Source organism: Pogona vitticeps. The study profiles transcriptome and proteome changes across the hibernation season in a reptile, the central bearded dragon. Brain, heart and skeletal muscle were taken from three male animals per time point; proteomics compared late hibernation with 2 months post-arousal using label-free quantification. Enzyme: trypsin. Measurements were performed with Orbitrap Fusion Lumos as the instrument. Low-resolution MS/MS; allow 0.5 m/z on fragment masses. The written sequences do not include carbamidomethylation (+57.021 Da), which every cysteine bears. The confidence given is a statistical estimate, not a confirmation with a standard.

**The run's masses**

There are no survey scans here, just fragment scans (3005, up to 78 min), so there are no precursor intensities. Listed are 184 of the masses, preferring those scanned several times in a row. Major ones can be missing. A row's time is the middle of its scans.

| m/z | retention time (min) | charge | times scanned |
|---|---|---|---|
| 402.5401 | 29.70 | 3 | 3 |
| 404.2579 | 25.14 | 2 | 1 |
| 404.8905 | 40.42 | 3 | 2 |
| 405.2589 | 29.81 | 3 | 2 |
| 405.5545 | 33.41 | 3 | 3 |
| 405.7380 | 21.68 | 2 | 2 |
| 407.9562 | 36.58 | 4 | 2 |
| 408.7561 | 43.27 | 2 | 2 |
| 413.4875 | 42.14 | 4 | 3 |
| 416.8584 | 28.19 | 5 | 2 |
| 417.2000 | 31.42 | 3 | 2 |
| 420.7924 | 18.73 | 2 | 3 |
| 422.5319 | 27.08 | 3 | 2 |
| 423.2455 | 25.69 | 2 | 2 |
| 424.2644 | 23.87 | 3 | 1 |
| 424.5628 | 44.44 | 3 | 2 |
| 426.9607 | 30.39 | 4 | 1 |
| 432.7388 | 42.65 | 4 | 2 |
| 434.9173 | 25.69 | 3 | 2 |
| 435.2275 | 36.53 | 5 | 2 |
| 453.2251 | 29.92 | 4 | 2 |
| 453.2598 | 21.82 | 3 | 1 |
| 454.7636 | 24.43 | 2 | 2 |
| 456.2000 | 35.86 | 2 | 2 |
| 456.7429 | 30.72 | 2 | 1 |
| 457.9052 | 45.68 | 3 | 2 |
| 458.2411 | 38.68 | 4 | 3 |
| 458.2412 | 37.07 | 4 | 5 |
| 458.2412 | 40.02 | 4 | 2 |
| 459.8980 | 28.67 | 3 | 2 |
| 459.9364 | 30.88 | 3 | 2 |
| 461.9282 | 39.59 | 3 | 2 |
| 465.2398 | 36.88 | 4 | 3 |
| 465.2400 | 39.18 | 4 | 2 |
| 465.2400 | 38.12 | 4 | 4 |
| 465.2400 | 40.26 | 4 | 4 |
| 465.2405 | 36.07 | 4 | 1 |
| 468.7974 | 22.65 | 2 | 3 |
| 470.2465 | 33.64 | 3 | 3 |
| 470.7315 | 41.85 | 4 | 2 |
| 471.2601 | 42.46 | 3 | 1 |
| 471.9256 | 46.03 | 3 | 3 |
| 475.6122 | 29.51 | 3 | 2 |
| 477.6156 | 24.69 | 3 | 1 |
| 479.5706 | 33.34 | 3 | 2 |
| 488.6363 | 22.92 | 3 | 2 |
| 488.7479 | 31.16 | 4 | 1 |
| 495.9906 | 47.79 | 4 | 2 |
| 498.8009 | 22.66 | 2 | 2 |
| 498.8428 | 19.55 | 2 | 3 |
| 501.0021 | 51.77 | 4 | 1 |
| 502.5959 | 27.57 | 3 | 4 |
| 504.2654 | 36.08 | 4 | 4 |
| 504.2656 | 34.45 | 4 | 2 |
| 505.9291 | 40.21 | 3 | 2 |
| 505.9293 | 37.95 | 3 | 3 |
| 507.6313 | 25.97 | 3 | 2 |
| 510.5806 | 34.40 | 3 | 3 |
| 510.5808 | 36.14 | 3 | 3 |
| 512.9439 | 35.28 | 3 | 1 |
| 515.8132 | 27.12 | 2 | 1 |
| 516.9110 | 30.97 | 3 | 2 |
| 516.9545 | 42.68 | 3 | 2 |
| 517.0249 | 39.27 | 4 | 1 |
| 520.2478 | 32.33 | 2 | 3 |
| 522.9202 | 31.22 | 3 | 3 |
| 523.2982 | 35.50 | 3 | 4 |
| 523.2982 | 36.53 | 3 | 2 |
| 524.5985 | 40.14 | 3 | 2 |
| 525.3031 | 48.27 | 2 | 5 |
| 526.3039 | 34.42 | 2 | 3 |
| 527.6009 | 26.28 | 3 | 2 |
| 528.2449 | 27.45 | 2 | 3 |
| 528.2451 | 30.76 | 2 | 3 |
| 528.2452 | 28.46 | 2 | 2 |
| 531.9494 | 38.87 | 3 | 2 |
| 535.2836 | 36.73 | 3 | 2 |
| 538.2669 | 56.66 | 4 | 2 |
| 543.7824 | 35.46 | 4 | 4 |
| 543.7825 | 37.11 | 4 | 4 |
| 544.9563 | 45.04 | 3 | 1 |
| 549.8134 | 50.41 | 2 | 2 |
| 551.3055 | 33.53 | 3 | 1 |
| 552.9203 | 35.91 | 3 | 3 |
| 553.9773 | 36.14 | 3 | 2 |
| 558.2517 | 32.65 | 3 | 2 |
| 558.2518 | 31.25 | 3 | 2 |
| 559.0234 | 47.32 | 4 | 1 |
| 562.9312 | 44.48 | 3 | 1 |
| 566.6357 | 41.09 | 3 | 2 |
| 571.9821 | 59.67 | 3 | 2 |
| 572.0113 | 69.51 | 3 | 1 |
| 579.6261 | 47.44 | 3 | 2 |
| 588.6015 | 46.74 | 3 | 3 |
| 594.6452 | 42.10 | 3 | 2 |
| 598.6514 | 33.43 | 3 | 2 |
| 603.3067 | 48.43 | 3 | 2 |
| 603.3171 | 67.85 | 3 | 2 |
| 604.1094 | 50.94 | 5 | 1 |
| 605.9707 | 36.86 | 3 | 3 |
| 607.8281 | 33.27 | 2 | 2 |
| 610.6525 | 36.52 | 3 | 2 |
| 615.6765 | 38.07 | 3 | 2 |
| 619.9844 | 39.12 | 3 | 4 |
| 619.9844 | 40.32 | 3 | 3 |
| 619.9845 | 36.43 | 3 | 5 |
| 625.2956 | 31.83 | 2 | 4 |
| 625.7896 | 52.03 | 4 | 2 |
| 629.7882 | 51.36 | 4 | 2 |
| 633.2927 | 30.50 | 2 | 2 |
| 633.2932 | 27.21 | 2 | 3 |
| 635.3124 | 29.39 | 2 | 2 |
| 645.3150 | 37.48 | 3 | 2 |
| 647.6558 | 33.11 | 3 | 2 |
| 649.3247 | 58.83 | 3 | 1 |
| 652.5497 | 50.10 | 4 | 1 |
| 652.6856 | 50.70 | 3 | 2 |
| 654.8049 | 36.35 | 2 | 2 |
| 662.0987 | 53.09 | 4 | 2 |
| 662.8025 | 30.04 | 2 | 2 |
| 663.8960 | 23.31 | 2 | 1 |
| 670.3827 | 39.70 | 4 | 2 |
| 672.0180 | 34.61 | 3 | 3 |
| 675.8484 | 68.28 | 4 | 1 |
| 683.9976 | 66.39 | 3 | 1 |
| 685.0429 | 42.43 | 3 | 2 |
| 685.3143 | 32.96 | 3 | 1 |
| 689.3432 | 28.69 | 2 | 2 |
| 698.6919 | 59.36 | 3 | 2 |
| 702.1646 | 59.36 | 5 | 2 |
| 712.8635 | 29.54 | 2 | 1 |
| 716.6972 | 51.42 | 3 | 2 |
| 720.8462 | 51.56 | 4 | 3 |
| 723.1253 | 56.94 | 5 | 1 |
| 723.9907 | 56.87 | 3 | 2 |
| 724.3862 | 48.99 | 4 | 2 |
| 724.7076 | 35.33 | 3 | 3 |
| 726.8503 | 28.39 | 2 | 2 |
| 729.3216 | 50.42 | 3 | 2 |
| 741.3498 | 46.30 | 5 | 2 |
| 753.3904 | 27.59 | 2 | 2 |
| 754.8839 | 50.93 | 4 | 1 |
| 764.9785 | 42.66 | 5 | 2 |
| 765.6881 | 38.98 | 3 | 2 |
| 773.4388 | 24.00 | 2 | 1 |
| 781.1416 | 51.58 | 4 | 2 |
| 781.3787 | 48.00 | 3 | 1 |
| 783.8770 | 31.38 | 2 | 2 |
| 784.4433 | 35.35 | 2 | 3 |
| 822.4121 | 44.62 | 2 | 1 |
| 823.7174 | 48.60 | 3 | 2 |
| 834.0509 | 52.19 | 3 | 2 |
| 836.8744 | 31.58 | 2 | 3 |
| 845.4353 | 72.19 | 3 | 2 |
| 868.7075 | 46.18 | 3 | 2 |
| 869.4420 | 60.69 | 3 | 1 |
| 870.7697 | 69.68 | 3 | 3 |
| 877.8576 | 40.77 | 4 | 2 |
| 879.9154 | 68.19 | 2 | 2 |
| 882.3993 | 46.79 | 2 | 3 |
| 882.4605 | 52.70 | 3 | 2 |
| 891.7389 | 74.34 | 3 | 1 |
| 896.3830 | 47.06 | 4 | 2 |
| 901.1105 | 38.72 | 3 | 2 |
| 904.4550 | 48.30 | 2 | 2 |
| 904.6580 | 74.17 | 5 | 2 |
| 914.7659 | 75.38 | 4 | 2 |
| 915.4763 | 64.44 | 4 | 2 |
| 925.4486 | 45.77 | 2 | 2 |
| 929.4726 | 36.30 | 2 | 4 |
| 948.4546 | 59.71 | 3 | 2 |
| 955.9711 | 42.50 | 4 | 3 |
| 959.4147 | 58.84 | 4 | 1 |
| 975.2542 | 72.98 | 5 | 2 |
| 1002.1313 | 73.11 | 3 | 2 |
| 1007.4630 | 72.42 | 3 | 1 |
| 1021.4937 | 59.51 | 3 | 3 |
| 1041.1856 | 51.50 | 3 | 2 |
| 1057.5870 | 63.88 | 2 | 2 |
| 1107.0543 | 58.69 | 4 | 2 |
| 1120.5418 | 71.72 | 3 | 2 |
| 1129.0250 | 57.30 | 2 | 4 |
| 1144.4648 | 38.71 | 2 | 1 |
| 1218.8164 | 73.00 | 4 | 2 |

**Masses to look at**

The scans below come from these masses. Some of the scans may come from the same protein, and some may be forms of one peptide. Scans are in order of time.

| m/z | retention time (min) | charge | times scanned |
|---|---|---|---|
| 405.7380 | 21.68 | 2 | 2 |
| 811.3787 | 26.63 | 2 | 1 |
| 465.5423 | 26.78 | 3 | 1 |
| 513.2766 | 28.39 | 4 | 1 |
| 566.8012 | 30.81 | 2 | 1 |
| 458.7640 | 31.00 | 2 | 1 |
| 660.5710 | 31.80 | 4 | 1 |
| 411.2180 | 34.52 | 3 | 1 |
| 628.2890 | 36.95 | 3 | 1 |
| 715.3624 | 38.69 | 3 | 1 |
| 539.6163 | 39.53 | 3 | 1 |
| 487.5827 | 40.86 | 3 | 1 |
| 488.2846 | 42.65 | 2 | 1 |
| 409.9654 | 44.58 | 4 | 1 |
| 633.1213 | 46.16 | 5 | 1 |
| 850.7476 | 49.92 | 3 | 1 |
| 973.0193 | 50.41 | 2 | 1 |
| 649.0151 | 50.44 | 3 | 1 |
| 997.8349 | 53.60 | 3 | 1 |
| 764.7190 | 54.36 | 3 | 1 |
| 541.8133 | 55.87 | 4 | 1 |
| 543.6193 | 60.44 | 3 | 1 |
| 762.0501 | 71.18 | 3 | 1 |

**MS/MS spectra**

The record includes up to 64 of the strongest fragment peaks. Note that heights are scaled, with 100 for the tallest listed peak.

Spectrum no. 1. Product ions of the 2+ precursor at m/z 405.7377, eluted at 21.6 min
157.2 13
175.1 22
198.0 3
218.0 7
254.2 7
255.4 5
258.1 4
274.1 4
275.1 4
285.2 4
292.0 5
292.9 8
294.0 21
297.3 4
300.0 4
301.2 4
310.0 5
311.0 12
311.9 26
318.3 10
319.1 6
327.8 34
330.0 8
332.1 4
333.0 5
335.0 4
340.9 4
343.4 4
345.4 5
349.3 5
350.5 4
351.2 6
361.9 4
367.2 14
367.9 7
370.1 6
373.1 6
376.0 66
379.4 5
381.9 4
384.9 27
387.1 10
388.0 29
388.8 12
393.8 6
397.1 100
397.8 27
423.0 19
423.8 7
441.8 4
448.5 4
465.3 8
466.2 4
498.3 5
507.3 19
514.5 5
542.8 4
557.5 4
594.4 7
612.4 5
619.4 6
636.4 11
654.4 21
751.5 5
Ion assignments: nothing assigned
Top hit: no confident match

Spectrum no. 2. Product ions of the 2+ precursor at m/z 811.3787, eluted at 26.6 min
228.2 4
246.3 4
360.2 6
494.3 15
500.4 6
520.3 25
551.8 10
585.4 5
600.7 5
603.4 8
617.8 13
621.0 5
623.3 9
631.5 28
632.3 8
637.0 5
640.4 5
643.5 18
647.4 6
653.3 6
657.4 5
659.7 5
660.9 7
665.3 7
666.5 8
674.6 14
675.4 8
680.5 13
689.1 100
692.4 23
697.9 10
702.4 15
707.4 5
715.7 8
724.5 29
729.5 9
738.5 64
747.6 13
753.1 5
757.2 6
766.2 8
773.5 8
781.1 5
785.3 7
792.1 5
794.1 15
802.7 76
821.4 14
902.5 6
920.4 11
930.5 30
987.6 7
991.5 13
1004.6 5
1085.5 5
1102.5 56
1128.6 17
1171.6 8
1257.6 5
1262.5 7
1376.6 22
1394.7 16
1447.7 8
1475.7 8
Ion assignments: y_2 +VK = 246.3, y_3 +N = 360.2, y_4 +C = 520.3, y_6 +GD = 692.4, y_7 +E = 821.4, y_8 +V = 920.4, y_9 +A = 991.5, y_10 +H = 1128.6, y_11 +E = 1257.6, y_12 +H = 1394.7, y_12++ = 697.9, b_4 = 494.3, b_5 +H = 631.5, b_6 +A = 702.4, b_8 +VE = 930.5, b_9 +G = 987.6, b_10 +D = 1102.5, b_10++ = 551.8, b_11 +C = 1262.5, b_12 +N = 1376.6, b_13 +V = 1475.7, b_13++ = 738.5, b_10-NH3 = 1085.5, a_5 = 603.4, a_7 = 773.5, a_13 = 1447.7, b_12++ or y_12-H2O++ = 689.1, prec-H2O++ = 802.7, b_5 isotope = 632.3
Top hit: ARHEHAVEGDCNVK
Reliability: 99%

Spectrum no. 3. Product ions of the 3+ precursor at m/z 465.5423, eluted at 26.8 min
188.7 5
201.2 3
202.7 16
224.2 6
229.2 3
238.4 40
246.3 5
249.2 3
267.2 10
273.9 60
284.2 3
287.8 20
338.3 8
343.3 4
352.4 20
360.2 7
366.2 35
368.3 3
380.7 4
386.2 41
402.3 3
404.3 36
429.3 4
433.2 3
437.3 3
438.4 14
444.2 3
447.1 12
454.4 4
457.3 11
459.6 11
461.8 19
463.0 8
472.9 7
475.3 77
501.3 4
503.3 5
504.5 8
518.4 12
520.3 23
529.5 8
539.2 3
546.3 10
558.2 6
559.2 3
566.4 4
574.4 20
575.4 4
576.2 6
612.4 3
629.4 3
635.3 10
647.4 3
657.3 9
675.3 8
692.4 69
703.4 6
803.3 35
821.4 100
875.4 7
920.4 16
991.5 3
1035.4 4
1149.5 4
Relative to scan 2, the neutral mass is about 227.14 Da lighter. The peaks in common include scan 2's y_2, y_3, y_4, y_6, y_7, y_8 and y_9. Moved by the same mass: scan 2's b_4 to 267.2 (b_2 here), b_5 to 404.3 (b_3 here), b_6 to 475.3 (b_4 here), b_8 to 703.4 (b_6 here), b_10 to 875.4 (b_8 here).
Ion assignments: y_2 +VK = 246.3, y_3 +N = 360.2, y_4 +C = 520.3, y_5 +D = 635.3, y_6 +G = 692.4, y_7 +E = 821.4, y_8 +V = 920.4, y_9 +A = 991.5, y_11++ +EH = 629.4, b_2 +HE = 267.2, b_3 +H = 404.3, b_3++ = 202.7, b_4 +A = 475.3, b_4++ = 238.4, b_5 +V = 574.4, b_5++ = 287.8, b_6 +E = 703.4, b_6++ = 352.4, b_7++ +G = 380.7, b_8 +D = 875.4, b_8++ = 438.4, b_9 +C = 1035.4, b_9++ = 518.4, b_10 +N = 1149.5, y_4-NH3 = 503.3, y_7-H2O++ = 402.3, b_2-H2O = 249.2, b_3-H2O = 386.2, b_4-H2O = 457.3, b_8-H2O++ = 429.3, b_10-H2O++ = 566.4, a_5 = 546.3, prec-H2O+++ = 459.6
Top hit: HEHAVEGDCNVK
Reliability: 99%

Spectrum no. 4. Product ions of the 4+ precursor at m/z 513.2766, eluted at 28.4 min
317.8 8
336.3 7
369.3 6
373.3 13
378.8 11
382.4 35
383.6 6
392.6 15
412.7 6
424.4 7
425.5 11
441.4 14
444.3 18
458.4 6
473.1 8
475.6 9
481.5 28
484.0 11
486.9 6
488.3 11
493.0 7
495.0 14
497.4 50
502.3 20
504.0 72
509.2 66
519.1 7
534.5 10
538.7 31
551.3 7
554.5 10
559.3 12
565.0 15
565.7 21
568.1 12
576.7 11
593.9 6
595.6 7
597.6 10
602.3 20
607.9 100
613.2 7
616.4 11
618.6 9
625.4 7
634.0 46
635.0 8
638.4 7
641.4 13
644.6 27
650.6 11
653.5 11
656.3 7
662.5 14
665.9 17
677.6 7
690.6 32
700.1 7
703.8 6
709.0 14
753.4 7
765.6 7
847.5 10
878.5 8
Ion assignments: nothing assigned
Top hit: no reliable match

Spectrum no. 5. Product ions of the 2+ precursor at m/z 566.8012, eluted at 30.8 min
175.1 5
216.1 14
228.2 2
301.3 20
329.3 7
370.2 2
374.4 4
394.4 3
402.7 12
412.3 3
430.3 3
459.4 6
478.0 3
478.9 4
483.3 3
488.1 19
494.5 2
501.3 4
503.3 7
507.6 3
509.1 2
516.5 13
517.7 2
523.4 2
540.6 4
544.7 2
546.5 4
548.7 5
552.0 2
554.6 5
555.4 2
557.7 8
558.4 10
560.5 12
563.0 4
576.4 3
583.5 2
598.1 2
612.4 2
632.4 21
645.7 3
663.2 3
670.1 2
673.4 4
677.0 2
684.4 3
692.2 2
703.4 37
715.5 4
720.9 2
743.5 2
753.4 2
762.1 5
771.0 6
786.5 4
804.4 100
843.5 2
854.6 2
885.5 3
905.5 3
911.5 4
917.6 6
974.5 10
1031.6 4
Ion assignments: y_1 +R = 175.1, y_3 +AK = 374.4, y_4 +E = 503.3, y_5 +E = 632.4, y_6 +A = 703.4, y_7 +T = 804.4, y_7++ = 402.7, y_8 +I = 917.6, y_9 +G = 974.5, y_9++ = 488.1, y_10 +G = 1031.6, y_10++ = 516.5, b_3 +TGG = 216.1, b_4 +I = 329.3, b_5 +T = 430.3, b_6 +A = 501.3, y_7-H2O = 786.5, b_5-H2O = 412.3, b_6-H2O = 483.3, a_4 = 301.3, prec-H2O++ = 557.7
Top hit: TGGITAEEAKR
Reliability: 99%

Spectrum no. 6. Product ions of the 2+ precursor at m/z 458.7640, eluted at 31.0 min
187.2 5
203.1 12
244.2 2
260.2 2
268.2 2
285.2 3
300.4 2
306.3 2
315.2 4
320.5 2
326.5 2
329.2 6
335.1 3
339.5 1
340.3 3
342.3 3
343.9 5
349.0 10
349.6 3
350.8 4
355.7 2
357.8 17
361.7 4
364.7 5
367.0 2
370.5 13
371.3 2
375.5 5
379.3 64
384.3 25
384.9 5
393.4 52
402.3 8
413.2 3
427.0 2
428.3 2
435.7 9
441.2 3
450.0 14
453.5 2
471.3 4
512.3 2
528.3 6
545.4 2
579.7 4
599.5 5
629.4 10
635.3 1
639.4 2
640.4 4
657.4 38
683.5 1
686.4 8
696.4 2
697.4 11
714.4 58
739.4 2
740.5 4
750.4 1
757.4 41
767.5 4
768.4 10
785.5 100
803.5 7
Ion assignments: y_2 +AL = 203.1, y_3 +G = 260.2, b_2 +KR = 285.2, b_3 +V = 384.3, b_4 +S = 471.3, b_5 +G = 528.3, b_6 +E = 657.4, b_7 +G = 714.4, b_7++ = 357.8, b_8 +A = 785.5, b_8++ = 393.4, b_2-NH3 = 268.2, b_6-H2O = 639.4, b_6-NH3 = 640.4, b_7-H2O = 696.4, b_7-NH3 = 697.4, b_8-H2O = 767.5, b_8-NH3 = 768.4, a_6 = 629.4, a_7 = 686.4, prec-H2O++ = 450.0
Top hit: KRVSGEGAL
Reliability: 99%

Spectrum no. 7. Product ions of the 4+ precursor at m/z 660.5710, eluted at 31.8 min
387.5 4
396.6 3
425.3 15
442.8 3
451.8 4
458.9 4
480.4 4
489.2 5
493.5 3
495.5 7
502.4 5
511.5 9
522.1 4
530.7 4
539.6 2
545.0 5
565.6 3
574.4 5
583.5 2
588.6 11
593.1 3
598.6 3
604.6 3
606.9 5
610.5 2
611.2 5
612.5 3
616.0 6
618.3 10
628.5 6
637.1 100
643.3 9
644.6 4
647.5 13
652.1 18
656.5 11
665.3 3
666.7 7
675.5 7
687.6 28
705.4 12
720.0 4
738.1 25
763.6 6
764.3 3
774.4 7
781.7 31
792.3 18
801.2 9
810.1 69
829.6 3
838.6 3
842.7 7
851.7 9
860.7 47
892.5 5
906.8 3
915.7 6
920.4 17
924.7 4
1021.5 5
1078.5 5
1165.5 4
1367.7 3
Ion assignments: y_12++ = 588.6, y_13++ +P = 637.1, y_13+++ = 425.3, y_14++ +T = 687.6, y_15++ +T = 738.1, y_16++ +S = 781.7, y_17++ +G = 810.1, y_18++ +T = 860.7, b_5 = 489.2, b_6 +E = 618.3, b_7 +S = 705.4, b_8 +S = 792.3, b_9 +Q = 920.4, b_10 +T = 1021.5, b_10++ = 511.5, b_11 +G = 1078.5, b_12 +S = 1165.5, b_14 +TT = 1367.7, y_17-H2O++ = 801.2, y_26+++ or y_18-H2O++ = 851.7, prec-H2O++++ = 656.5
Top hit: SRTGSESSQTGSTTPSVGTGPTGRTSR
Reliability: 99%

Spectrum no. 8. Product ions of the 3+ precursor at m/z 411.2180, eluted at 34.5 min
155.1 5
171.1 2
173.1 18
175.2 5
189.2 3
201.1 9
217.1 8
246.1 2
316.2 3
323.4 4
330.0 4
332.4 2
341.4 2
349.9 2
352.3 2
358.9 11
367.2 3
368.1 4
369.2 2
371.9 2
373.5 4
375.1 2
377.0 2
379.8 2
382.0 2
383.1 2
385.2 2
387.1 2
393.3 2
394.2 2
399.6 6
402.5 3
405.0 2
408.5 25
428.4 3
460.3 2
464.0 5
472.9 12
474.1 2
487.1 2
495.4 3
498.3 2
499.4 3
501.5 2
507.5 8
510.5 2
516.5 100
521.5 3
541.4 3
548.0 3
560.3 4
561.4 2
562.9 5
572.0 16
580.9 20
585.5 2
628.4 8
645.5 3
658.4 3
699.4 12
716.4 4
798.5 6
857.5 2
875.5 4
Ion assignments: y_1 +R = 175.2, y_5 = 645.5, y_5++ = 323.4, y_6 +A = 716.4, y_6++ = 358.9, y_7++ +V = 408.5, y_8++ +E = 472.9, y_9++ +S = 516.5, y_10++ +E = 580.9, b_2 +AE = 201.1, y_4-NH3 = 541.4, y_5-NH3 = 628.4, y_6-NH3 = 699.4, y_10-H2O++ = 572.0, a_2 = 173.1
Top hit: AESEVASLNRR
Reliability: 99%

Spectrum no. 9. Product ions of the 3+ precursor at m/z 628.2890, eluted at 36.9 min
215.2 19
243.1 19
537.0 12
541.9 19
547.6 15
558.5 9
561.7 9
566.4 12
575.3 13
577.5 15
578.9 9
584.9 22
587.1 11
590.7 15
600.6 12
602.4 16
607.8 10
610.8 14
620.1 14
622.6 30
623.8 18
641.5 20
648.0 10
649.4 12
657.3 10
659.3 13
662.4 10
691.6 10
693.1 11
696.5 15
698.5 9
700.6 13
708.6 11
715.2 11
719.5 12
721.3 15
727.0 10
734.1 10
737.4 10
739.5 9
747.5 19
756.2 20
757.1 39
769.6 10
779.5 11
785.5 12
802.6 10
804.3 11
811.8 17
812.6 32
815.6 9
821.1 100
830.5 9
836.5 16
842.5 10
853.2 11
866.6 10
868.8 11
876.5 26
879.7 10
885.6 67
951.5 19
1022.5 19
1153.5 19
Ion assignments: y_7 = 836.5, y_8 +D = 951.5, y_9 +A = 1022.5, y_10 +M = 1153.5, y_10++ = 577.5, y_11++ +K = 641.5, y_14++ +ETE = 821.1, y_15++ +E = 885.6, b_2 +LE = 243.1, a_2 = 215.2, prec-H2O+++ = 622.6
Top hit: LEETEKMADESERGMK
Reliability: 99%

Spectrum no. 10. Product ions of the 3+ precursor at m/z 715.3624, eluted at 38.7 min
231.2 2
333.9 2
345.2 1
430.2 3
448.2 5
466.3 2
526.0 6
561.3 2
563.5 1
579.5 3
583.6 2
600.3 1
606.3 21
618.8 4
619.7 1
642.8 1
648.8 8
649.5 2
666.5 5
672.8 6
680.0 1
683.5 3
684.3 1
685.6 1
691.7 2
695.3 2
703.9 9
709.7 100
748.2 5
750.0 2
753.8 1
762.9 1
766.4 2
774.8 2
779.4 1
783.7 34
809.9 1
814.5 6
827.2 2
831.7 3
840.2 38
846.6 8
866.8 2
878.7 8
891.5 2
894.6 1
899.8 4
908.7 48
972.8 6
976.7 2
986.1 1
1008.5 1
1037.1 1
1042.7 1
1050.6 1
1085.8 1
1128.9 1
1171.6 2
Ion assignments: nothing assigned
Top hit: no confident match

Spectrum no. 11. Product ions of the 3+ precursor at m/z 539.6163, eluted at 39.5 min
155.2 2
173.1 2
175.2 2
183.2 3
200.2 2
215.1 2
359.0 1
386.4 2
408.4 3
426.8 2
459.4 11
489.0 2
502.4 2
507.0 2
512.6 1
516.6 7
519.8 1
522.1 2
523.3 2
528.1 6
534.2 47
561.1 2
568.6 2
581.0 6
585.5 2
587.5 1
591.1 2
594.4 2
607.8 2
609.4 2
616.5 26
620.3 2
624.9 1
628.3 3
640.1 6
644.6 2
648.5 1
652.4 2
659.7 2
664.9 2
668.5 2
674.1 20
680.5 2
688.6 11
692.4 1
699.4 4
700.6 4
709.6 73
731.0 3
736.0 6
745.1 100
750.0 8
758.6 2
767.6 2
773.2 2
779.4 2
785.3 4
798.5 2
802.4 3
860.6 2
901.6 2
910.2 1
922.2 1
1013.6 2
Against scan 8, this peptide measures about 385.19 Da heavier. Recurring here: scan 8's y_7++, y_9++ and y_10++.
Ion assignments: y_7++ = 408.4, y_9++ +SE = 516.6, y_10++ +E = 581.0, y_11++ +A = 616.5, y_12++ +D = 674.1, y_13++ +A = 709.6, y_14++ +A = 745.1, b_4 = 386.4, b_8 = 802.4, y_5-NH3 = 628.3, y_6-NH3 = 699.4, y_12-H2O++ = 664.9, y_14-H2O++ = 736.0, b_2-NH3 = 183.2, b_8-NH3 = 785.3
Top hit: KAADAESEVASLNRR
Reliability: 99%

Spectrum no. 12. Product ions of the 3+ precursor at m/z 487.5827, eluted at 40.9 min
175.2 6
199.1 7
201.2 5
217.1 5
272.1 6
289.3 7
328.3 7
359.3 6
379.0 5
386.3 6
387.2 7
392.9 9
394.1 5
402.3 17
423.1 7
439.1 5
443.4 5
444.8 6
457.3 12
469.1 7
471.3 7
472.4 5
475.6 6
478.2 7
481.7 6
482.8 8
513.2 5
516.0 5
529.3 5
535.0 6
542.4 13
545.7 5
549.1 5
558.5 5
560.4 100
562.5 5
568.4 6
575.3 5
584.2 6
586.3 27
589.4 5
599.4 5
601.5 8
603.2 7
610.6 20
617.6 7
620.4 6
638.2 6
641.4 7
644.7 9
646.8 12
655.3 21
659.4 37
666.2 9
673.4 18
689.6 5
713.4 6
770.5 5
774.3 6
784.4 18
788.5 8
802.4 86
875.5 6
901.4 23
Ion assignments: y_1 +R = 175.2, y_2 +N = 289.3, y_3 +L = 402.3, y_5 +AS = 560.4, y_6 +V = 659.4, y_7 +E = 788.5, y_8 +S = 875.5, b_5 = 457.3, b_6 +E = 586.3, b_7 +S = 673.4, b_8 +E = 802.4, b_9 +V = 901.4, y_4-H2O = 471.3, y_5-H2O = 542.4, y_6-H2O = 641.4, b_6-H2O = 568.4, b_7-H2O = 655.3, b_8-H2O = 784.4, b_8-H2O++ = 392.9
Top hit: KAADAESEVASLNR
Reliability: 99%

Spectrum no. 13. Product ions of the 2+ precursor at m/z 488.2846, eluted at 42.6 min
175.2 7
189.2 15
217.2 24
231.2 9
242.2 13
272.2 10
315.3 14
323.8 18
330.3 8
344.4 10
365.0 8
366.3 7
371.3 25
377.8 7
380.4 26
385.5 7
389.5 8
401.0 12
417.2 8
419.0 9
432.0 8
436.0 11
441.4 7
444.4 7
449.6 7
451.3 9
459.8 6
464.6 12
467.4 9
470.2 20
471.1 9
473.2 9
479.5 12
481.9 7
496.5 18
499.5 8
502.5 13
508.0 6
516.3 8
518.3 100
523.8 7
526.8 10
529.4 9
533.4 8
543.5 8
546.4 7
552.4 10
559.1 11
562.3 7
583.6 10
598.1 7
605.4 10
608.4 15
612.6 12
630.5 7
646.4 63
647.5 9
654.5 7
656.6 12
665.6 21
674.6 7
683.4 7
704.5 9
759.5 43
Ion assignments: y_1 +R = 175.2, y_2 +P = 272.2, y_3 +V = 371.3, y_4 +F = 518.3, y_5 +K = 646.4, y_5++ = 323.8, y_6 +L = 759.5, y_6++ = 380.4, b_2 +SE = 217.2, b_3 +L = 330.3, b_5 +KF = 605.4, b_6 +V = 704.5, a_2 = 189.2, prec-H2O++ = 479.5, y_5 isotope = 647.5
Top hit: SELKFVPR
Reliability: 99%

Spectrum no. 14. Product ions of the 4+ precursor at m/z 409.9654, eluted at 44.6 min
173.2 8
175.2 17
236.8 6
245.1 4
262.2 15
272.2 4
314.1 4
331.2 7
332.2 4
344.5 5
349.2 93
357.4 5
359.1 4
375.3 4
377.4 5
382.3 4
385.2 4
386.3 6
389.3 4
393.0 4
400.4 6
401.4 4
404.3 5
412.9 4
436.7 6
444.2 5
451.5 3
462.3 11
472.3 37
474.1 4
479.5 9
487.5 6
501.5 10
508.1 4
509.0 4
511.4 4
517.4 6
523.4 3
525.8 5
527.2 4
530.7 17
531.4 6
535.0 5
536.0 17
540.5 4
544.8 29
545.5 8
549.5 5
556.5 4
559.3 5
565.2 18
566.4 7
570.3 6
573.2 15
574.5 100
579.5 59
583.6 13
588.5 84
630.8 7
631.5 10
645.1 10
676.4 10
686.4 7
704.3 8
Ion assignments: y_1 +R = 175.2, y_2 +S = 262.2, y_3 +S = 349.2, y_4 +L = 462.3, y_10++ = 583.6, b_4 = 472.3, b_8++ = 501.5, b_9++ +S = 544.8, b_10++ +S = 588.5, b_11++ +L = 645.1, y_3-H2O = 331.2, y_10-H2O++ = 574.5, b_9-H2O++ = 536.0, b_10-H2O++ = 579.5, a_2 = 173.2
Top hit: SLRDPFRESSLSSR
Reliability: 99%

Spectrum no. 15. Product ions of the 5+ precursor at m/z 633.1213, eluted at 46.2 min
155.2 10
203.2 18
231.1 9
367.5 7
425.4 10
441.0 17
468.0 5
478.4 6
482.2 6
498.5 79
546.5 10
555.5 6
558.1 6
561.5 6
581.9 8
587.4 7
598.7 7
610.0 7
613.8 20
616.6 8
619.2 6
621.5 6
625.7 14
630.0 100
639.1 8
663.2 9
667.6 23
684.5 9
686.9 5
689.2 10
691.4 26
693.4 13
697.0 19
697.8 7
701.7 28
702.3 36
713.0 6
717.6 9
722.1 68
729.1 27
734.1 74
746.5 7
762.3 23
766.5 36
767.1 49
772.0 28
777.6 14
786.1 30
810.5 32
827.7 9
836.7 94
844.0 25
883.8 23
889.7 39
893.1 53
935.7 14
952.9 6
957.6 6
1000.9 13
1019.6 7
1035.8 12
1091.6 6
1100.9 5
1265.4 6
Ion assignments: nothing assigned
Top hit: no confident match

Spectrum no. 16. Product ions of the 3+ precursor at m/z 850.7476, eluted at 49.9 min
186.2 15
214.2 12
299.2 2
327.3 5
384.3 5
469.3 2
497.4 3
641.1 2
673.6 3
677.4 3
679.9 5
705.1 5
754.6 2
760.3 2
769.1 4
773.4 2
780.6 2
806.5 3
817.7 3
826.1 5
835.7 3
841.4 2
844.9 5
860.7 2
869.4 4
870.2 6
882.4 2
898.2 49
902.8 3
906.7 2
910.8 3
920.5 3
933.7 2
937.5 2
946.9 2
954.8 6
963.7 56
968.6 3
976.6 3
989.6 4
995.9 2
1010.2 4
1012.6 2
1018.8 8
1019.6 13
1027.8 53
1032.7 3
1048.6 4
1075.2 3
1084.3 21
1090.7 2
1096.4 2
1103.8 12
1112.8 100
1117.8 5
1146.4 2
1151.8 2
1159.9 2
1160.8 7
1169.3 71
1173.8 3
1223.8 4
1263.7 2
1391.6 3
Ion assignments: y_7 = 806.5, y_8 +M = 937.5, y_12++ = 641.1, y_14++ +GA = 705.1, y_15++ +Q = 769.1, y_16++ +N = 826.1, y_17++ +S = 869.4, y_18++ +G = 898.2, y_19++ +M = 963.7, y_20++ +Q = 1027.8, y_21++ +L = 1084.3, y_22++ +G = 1112.8, y_23++ +I = 1169.3, b_2 +NV = 214.2, b_3 +I = 327.3, b_4 +G = 384.3, b_5 +L = 497.4, y_8-NH3 = 920.5, y_9-H2O = 976.6, y_10-NH3 = 1048.6, y_22-H2O++ = 1103.8, a_2 = 186.2, a_3 = 299.2, y_20-H2O++ or y_20-NH3++ = 1018.8
Top hit: NVIGLQMGSNQGASQAGMTGYGRPR
Reliability: 99%

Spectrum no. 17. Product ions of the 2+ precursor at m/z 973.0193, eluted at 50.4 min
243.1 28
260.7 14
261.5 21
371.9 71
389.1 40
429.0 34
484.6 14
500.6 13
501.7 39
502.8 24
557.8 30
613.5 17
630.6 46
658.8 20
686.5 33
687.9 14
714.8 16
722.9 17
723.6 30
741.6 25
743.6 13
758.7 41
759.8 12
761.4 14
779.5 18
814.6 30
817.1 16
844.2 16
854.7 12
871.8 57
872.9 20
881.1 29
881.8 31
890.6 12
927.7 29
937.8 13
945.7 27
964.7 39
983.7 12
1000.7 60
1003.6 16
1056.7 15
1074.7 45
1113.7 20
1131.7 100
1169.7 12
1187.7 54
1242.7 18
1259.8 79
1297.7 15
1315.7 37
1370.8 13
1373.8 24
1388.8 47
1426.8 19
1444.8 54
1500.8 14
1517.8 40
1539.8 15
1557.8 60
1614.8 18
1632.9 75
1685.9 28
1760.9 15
Ion assignments: y_6 = 758.7, y_7 +I = 871.8, y_8 +E = 1000.7, y_9 +M = 1131.7, y_10 +K = 1259.8, y_11 +E = 1388.8, y_12 +E = 1517.8, y_13 +D = 1632.9, y_13++ = 817.1, y_14 +K = 1760.9, y_14++ = 881.1, y_15++ +L = 937.8, b_6 = 686.5, b_7 +K = 814.6, b_8 +M = 945.7, b_9 +E = 1074.7, b_10 +I = 1187.7, b_11 +Q = 1315.7, b_12 +E = 1444.8, b_13 +I = 1557.8, b_13++ = 779.5, b_14 +Q = 1685.9, y_5-NH3 = 613.5, y_6-NH3 = 741.6, y_7-NH3 = 854.7, y_8-NH3 = 983.7, y_9-H2O = 1113.7, y_10-NH3 = 1242.7, y_11-H2O = 1370.8, y_12-NH3 = 1500.8, y_13-H2O = 1614.8, b_9-H2O = 1056.7, b_10-H2O = 1169.7, b_11-H2O = 1297.7, b_12-H2O = 1426.8, b_13-H2O = 1539.8, y_5 or y_10++ = 630.6, y_6 isotope = 759.8, y_7 isotope = 872.9
Top hit: ALKDEEKMEIQEIQLK
Reliability: 50%
Lower-ranked matches: ALKDEEKMELQEIQLK, 50%
Leucine and isoleucine cannot be told apart here.

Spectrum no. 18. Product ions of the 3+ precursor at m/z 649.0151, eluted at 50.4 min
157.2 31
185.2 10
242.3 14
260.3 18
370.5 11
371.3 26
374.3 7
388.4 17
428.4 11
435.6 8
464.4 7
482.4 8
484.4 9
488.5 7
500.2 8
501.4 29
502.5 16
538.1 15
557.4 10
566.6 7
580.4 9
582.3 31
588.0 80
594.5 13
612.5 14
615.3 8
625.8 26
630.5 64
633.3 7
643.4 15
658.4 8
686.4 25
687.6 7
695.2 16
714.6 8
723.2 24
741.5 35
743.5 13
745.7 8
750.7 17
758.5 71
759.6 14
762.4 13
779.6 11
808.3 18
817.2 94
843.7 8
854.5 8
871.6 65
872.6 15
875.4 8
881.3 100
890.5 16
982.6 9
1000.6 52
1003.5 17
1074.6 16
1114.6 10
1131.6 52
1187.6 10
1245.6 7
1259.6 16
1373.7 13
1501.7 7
Ion assignments: y_2 +LK = 260.3, y_3 +Q = 388.4, y_4 +I = 501.4, y_5 +E = 630.5, y_6 +Q = 758.5, y_7 +I = 871.6, y_8 +E = 1000.6, y_9 +M = 1131.6, y_9++ = 566.6, y_10 +K = 1259.6, y_11++ +E = 695.2, y_13++ +DE = 817.2, y_14++ +K = 881.3, y_14+++ = 588.0, y_15+++ +L = 625.8, b_2 +AL = 185.2, b_4 +KD = 428.4, b_6 +EE = 686.4, b_9 +KME = 1074.6, b_9++ = 538.1, b_10 +I = 1187.6, b_10++ = 594.5, b_12++ +QE = 723.2, b_12+++ = 482.4, b_13++ +I = 779.6, b_14++ +Q = 843.7, y_2-H2O = 242.3, y_3-NH3 = 371.3, y_4-NH3 = 484.4, y_5-H2O = 612.5, y_6-NH3 = 741.5, y_7-NH3 = 854.5, y_12-H2O++ = 750.7, b_8-H2O++ = 464.4, a_2 = 157.2, b_5 or y_9-H2O++ = 557.4, prec-H2O+++ = 643.4, b_6 isotope = 687.6, y_7 isotope = 872.6
Top hit: ALKDEEKMEIQEIQLK
Reliability: 50%
Lower-ranked matches: ALKDEEKMELQEIQLK, 50%
Leucine and isoleucine cannot be told apart here.

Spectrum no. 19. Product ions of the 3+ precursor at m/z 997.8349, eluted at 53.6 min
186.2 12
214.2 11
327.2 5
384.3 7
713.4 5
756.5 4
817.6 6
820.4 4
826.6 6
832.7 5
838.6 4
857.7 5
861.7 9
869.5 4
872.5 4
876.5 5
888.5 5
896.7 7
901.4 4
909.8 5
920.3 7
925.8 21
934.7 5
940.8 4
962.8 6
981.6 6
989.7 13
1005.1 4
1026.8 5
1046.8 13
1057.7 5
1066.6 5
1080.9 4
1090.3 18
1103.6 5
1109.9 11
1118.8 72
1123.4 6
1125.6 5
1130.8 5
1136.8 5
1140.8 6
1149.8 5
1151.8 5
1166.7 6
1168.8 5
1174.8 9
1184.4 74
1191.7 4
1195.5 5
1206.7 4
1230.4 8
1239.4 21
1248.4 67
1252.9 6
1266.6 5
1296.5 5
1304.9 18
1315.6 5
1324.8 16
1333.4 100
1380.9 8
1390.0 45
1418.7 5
Against scan 16, the neutral mass is about 441.26 Da heavier. Shared peaks include that scan's b_2, b_3 and b_4. Shifted by that mass, divided by the ion's charge: that scan's y_12++ to 861.7 (y_16++ here), y_14++ to 925.8 (y_18++ here), y_15++ to 989.7 (y_19++ here), y_16++ to 1046.8 (y_20++ here), y_17++ to 1090.3 (y_21++ here).
Ion assignments: y_6 = 713.4, y_7 +R = 869.5, y_16++ = 861.7, y_18++ +GA = 925.8, y_19++ +Q = 989.7, y_20++ +N = 1046.8, y_21++ +S = 1090.3, y_22++ +G = 1118.8, y_23++ +M = 1184.4, y_24++ +Q = 1248.4, y_25++ +L = 1304.9, y_26++ +G = 1333.4, y_27++ +I = 1390.0, b_2 +NV = 214.2, b_3 +I = 327.2, b_4 +G = 384.3, b_7 +LQM = 756.5, b_25++ = 1266.6, y_13-NH3 = 1418.7, a_2 = 186.2, y_22-H2O++ or y_22-NH3++ = 1109.9, y_24-H2O++ or y_24-NH3++ = 1239.4
Top hit: NVIGLQMGSNQGASQAGMTGYGRPRQIIS
Reliability: 99%

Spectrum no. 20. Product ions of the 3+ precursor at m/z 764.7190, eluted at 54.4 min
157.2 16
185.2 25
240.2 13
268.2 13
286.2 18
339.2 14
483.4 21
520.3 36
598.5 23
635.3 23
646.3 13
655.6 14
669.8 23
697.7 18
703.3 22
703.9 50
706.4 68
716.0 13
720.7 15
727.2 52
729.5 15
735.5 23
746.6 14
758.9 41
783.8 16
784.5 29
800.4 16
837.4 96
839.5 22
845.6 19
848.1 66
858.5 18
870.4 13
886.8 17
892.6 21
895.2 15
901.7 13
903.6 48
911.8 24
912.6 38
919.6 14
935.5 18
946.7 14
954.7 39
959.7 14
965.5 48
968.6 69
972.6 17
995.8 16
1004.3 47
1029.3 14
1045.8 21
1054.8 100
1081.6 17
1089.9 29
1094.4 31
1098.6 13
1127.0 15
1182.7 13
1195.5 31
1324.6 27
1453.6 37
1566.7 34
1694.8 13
Ion assignments: y_4 = 520.3, y_5 +D = 635.3, y_6 +A = 706.4, y_7 +M = 837.4, y_8 +K = 965.5, y_8++ = 483.4, y_9 +E = 1094.4, y_10 +T = 1195.5, y_10++ = 598.5, y_11 +E = 1324.6, y_12 +E = 1453.6, y_13 +L = 1566.7, y_13++ = 783.8, y_14 +K = 1694.8, y_14++ = 848.1, y_15++ +Q = 911.8, y_16+++ +L = 646.3, y_17++ +A = 1004.3, y_17+++ = 669.8, y_18++ +T = 1054.8, b_2 +LA = 185.2, b_3 +T = 286.2, b_8 = 839.5, y_16-H2O++ = 959.7, y_18-H2O++ = 1045.8, b_3-H2O = 268.2, b_4-H2O = 339.2, b_12-H2O++ = 655.6, a_2 = 157.2, y_12++ or y_19+++ = 727.2, b_9 or y_16++ = 968.6, prec-H2O+++ = 758.9
Top hit: LATALQKLEETEKMADESER
Reliability: 99%

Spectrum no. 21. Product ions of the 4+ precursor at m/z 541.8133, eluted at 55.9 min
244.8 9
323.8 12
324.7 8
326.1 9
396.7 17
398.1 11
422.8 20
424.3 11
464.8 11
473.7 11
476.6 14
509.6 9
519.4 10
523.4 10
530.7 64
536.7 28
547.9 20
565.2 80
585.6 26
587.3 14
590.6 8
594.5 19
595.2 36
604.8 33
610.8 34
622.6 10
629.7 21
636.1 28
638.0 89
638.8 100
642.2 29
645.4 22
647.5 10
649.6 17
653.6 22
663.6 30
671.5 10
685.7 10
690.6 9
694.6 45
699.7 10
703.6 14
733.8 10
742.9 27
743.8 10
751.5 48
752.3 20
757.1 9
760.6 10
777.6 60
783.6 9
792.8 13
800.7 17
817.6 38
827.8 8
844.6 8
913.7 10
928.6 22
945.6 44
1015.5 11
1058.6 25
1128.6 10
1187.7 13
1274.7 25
Ion assignments: y_6 = 703.6, y_7 +N = 817.6, y_8 +Q = 945.6, y_8++ = 473.7, y_9 +I = 1058.6, y_10 +E = 1187.7, y_10++ = 594.5, y_11 +S = 1274.7, y_11++ = 638.0, y_12++ +L = 694.6, y_13++ +N = 751.5, y_16+++ +PAV = 590.6, y_17++ +G = 913.7, b_7 = 663.6, b_8 +N = 777.6, b_12++ = 610.8, y_8-NH3 = 928.6, b_7-H2O = 645.4, b_8-NH3 = 760.6
Top hit: KLPGPAVNLSEIQNVKSELK
Reliability: 99%

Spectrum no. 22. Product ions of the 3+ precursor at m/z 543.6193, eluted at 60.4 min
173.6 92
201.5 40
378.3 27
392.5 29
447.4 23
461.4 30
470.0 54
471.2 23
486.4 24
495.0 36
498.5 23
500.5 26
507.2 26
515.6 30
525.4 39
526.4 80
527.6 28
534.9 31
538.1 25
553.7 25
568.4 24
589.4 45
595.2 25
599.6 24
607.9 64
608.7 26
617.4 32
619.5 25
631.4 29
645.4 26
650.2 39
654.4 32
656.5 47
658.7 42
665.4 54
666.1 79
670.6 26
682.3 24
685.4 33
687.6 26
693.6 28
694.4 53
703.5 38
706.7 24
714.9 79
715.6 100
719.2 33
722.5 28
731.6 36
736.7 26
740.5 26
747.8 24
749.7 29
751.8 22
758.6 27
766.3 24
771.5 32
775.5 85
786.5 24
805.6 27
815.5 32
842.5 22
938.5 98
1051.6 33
Ion assignments: y_5 = 589.4, y_6 +W = 775.5, y_7 +Y = 938.5, y_7++ = 470.0, y_8 +L = 1051.6, y_8++ = 526.4, y_9++ +Y = 607.9, y_10++ +D = 665.4, y_11++ +V = 714.9, y_12++ +L = 771.5, y_4 or y_7-NH3++ = 461.4
Top hit: SLVDYLYWQKASR
Reliability: 99%

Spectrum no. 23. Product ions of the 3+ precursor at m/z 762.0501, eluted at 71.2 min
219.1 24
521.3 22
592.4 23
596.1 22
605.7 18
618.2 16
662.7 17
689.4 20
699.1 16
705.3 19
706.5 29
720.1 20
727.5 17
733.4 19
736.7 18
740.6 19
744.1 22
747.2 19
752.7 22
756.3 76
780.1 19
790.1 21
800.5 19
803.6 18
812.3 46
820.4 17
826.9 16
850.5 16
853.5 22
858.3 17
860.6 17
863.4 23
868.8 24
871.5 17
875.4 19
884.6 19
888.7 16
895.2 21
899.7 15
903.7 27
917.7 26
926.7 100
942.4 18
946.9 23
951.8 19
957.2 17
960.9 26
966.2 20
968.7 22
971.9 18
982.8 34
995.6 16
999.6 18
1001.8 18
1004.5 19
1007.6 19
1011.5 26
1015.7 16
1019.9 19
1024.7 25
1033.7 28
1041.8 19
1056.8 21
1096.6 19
Ion assignments: y_2 +SL = 219.1, b_9 = 1096.6, b_11++ +LD = 662.7, b_12++ +N = 720.1, b_14++ +AL = 812.3, b_16++ +ND = 926.7, b_17++ +I = 982.8, b_18++ +T = 1033.7, y_9-H2O = 942.4, b_6-H2O = 733.4, b_7-H2O = 820.4, prec-H2O+++ = 756.3
Top hit: M[Oxidation]KYKAISEELDNALNDITSL
Reliability: 99%

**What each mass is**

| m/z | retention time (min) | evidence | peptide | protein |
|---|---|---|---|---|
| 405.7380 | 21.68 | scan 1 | unknown | - |
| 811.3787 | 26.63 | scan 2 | ARHEHAVEGDCNVK | AHSG |
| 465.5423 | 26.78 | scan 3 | HEHAVEGDCNVK | AHSG |
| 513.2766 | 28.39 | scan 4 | unknown | - |
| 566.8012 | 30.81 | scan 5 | TGGITAEEAKR | ATP-dependent 6-phosphofructokinase (A0ABM5FPD7) |
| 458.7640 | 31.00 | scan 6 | KRVSGEGAL | ATP-dependent 6-phosphofructokinase (A0ABM5FPD7) |
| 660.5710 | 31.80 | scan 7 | SRTGSESSQTGSTTPSVGTGPTGRTSR | EIF4B |
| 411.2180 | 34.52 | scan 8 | AESEVASLNRR | TPM2 |
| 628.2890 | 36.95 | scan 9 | LEETEKMADESERGMK | TPM2 |
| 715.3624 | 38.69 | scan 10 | unknown | - |
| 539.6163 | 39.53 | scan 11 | KAADAESEVASLNRR | TPM2 |
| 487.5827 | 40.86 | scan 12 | KAADAESEVASLNR | TPM2 |
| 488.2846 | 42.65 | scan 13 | SELKFVPR | SMPX |
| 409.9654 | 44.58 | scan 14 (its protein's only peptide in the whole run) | SLRDPFRESSLSSR | HSPB8 (rests on one peptide) |
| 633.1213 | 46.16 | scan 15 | unknown | - |
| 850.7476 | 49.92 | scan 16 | NVIGLQMGSNQGASQAGMTGYGRPR | TAGLN |
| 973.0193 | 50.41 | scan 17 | ALKDEEKMEIQEIQLK (I or L uncertain) | TPM1 |
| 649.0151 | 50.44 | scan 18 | ALKDEEKMEIQEIQLK (I or L uncertain) | TPM1 |
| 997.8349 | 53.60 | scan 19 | NVIGLQMGSNQGASQAGMTGYGRPRQIIS | TAGLN |
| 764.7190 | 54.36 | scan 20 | LATALQKLEETEKMADESER | TPM2 |
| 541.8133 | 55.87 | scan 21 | KLPGPAVNLSEIQNVKSELK | SMPX |
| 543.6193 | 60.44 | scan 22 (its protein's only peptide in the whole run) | SLVDYLYWQKASR | LMOD3 (rests on one peptide) |
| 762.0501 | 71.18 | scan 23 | M[Oxidation]KYKAISEELDNALNDITSL | TPM2 |

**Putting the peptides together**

- Scans 2 and 3: 2 peptides of Alpha-2-HS-glycoprotein (AHSG, A0A6J0V3W9). These scans cover residues 105-118 of its 351 residues.
- Scans 5 and 6: 2 peptides of ATP-dependent 6-phosphofructokinase (LOC110071755, A0ABM5FPD7). These scans cover residues 191-201 and 821-829 of its 829 residues.
- Scans 8, 9, 11, 12, 20 and 23: 6 peptides of Tropomyosin beta chain isoform X4 (TPM2, A0ABM5FUX8). These scans cover residues 77-91, 106-128 and 265-284 of its 284 residues.
- Scans 13 and 21: 2 peptides of Small muscular protein (SMPX, A0A6J0TBH1). These scans cover residues 60-83 of its 86 residues.
- Scans 16 and 19: 2 peptides of Transgelin (TAGLN, A0ABM5EQP8). These scans cover residues 194-222 of its 222 residues.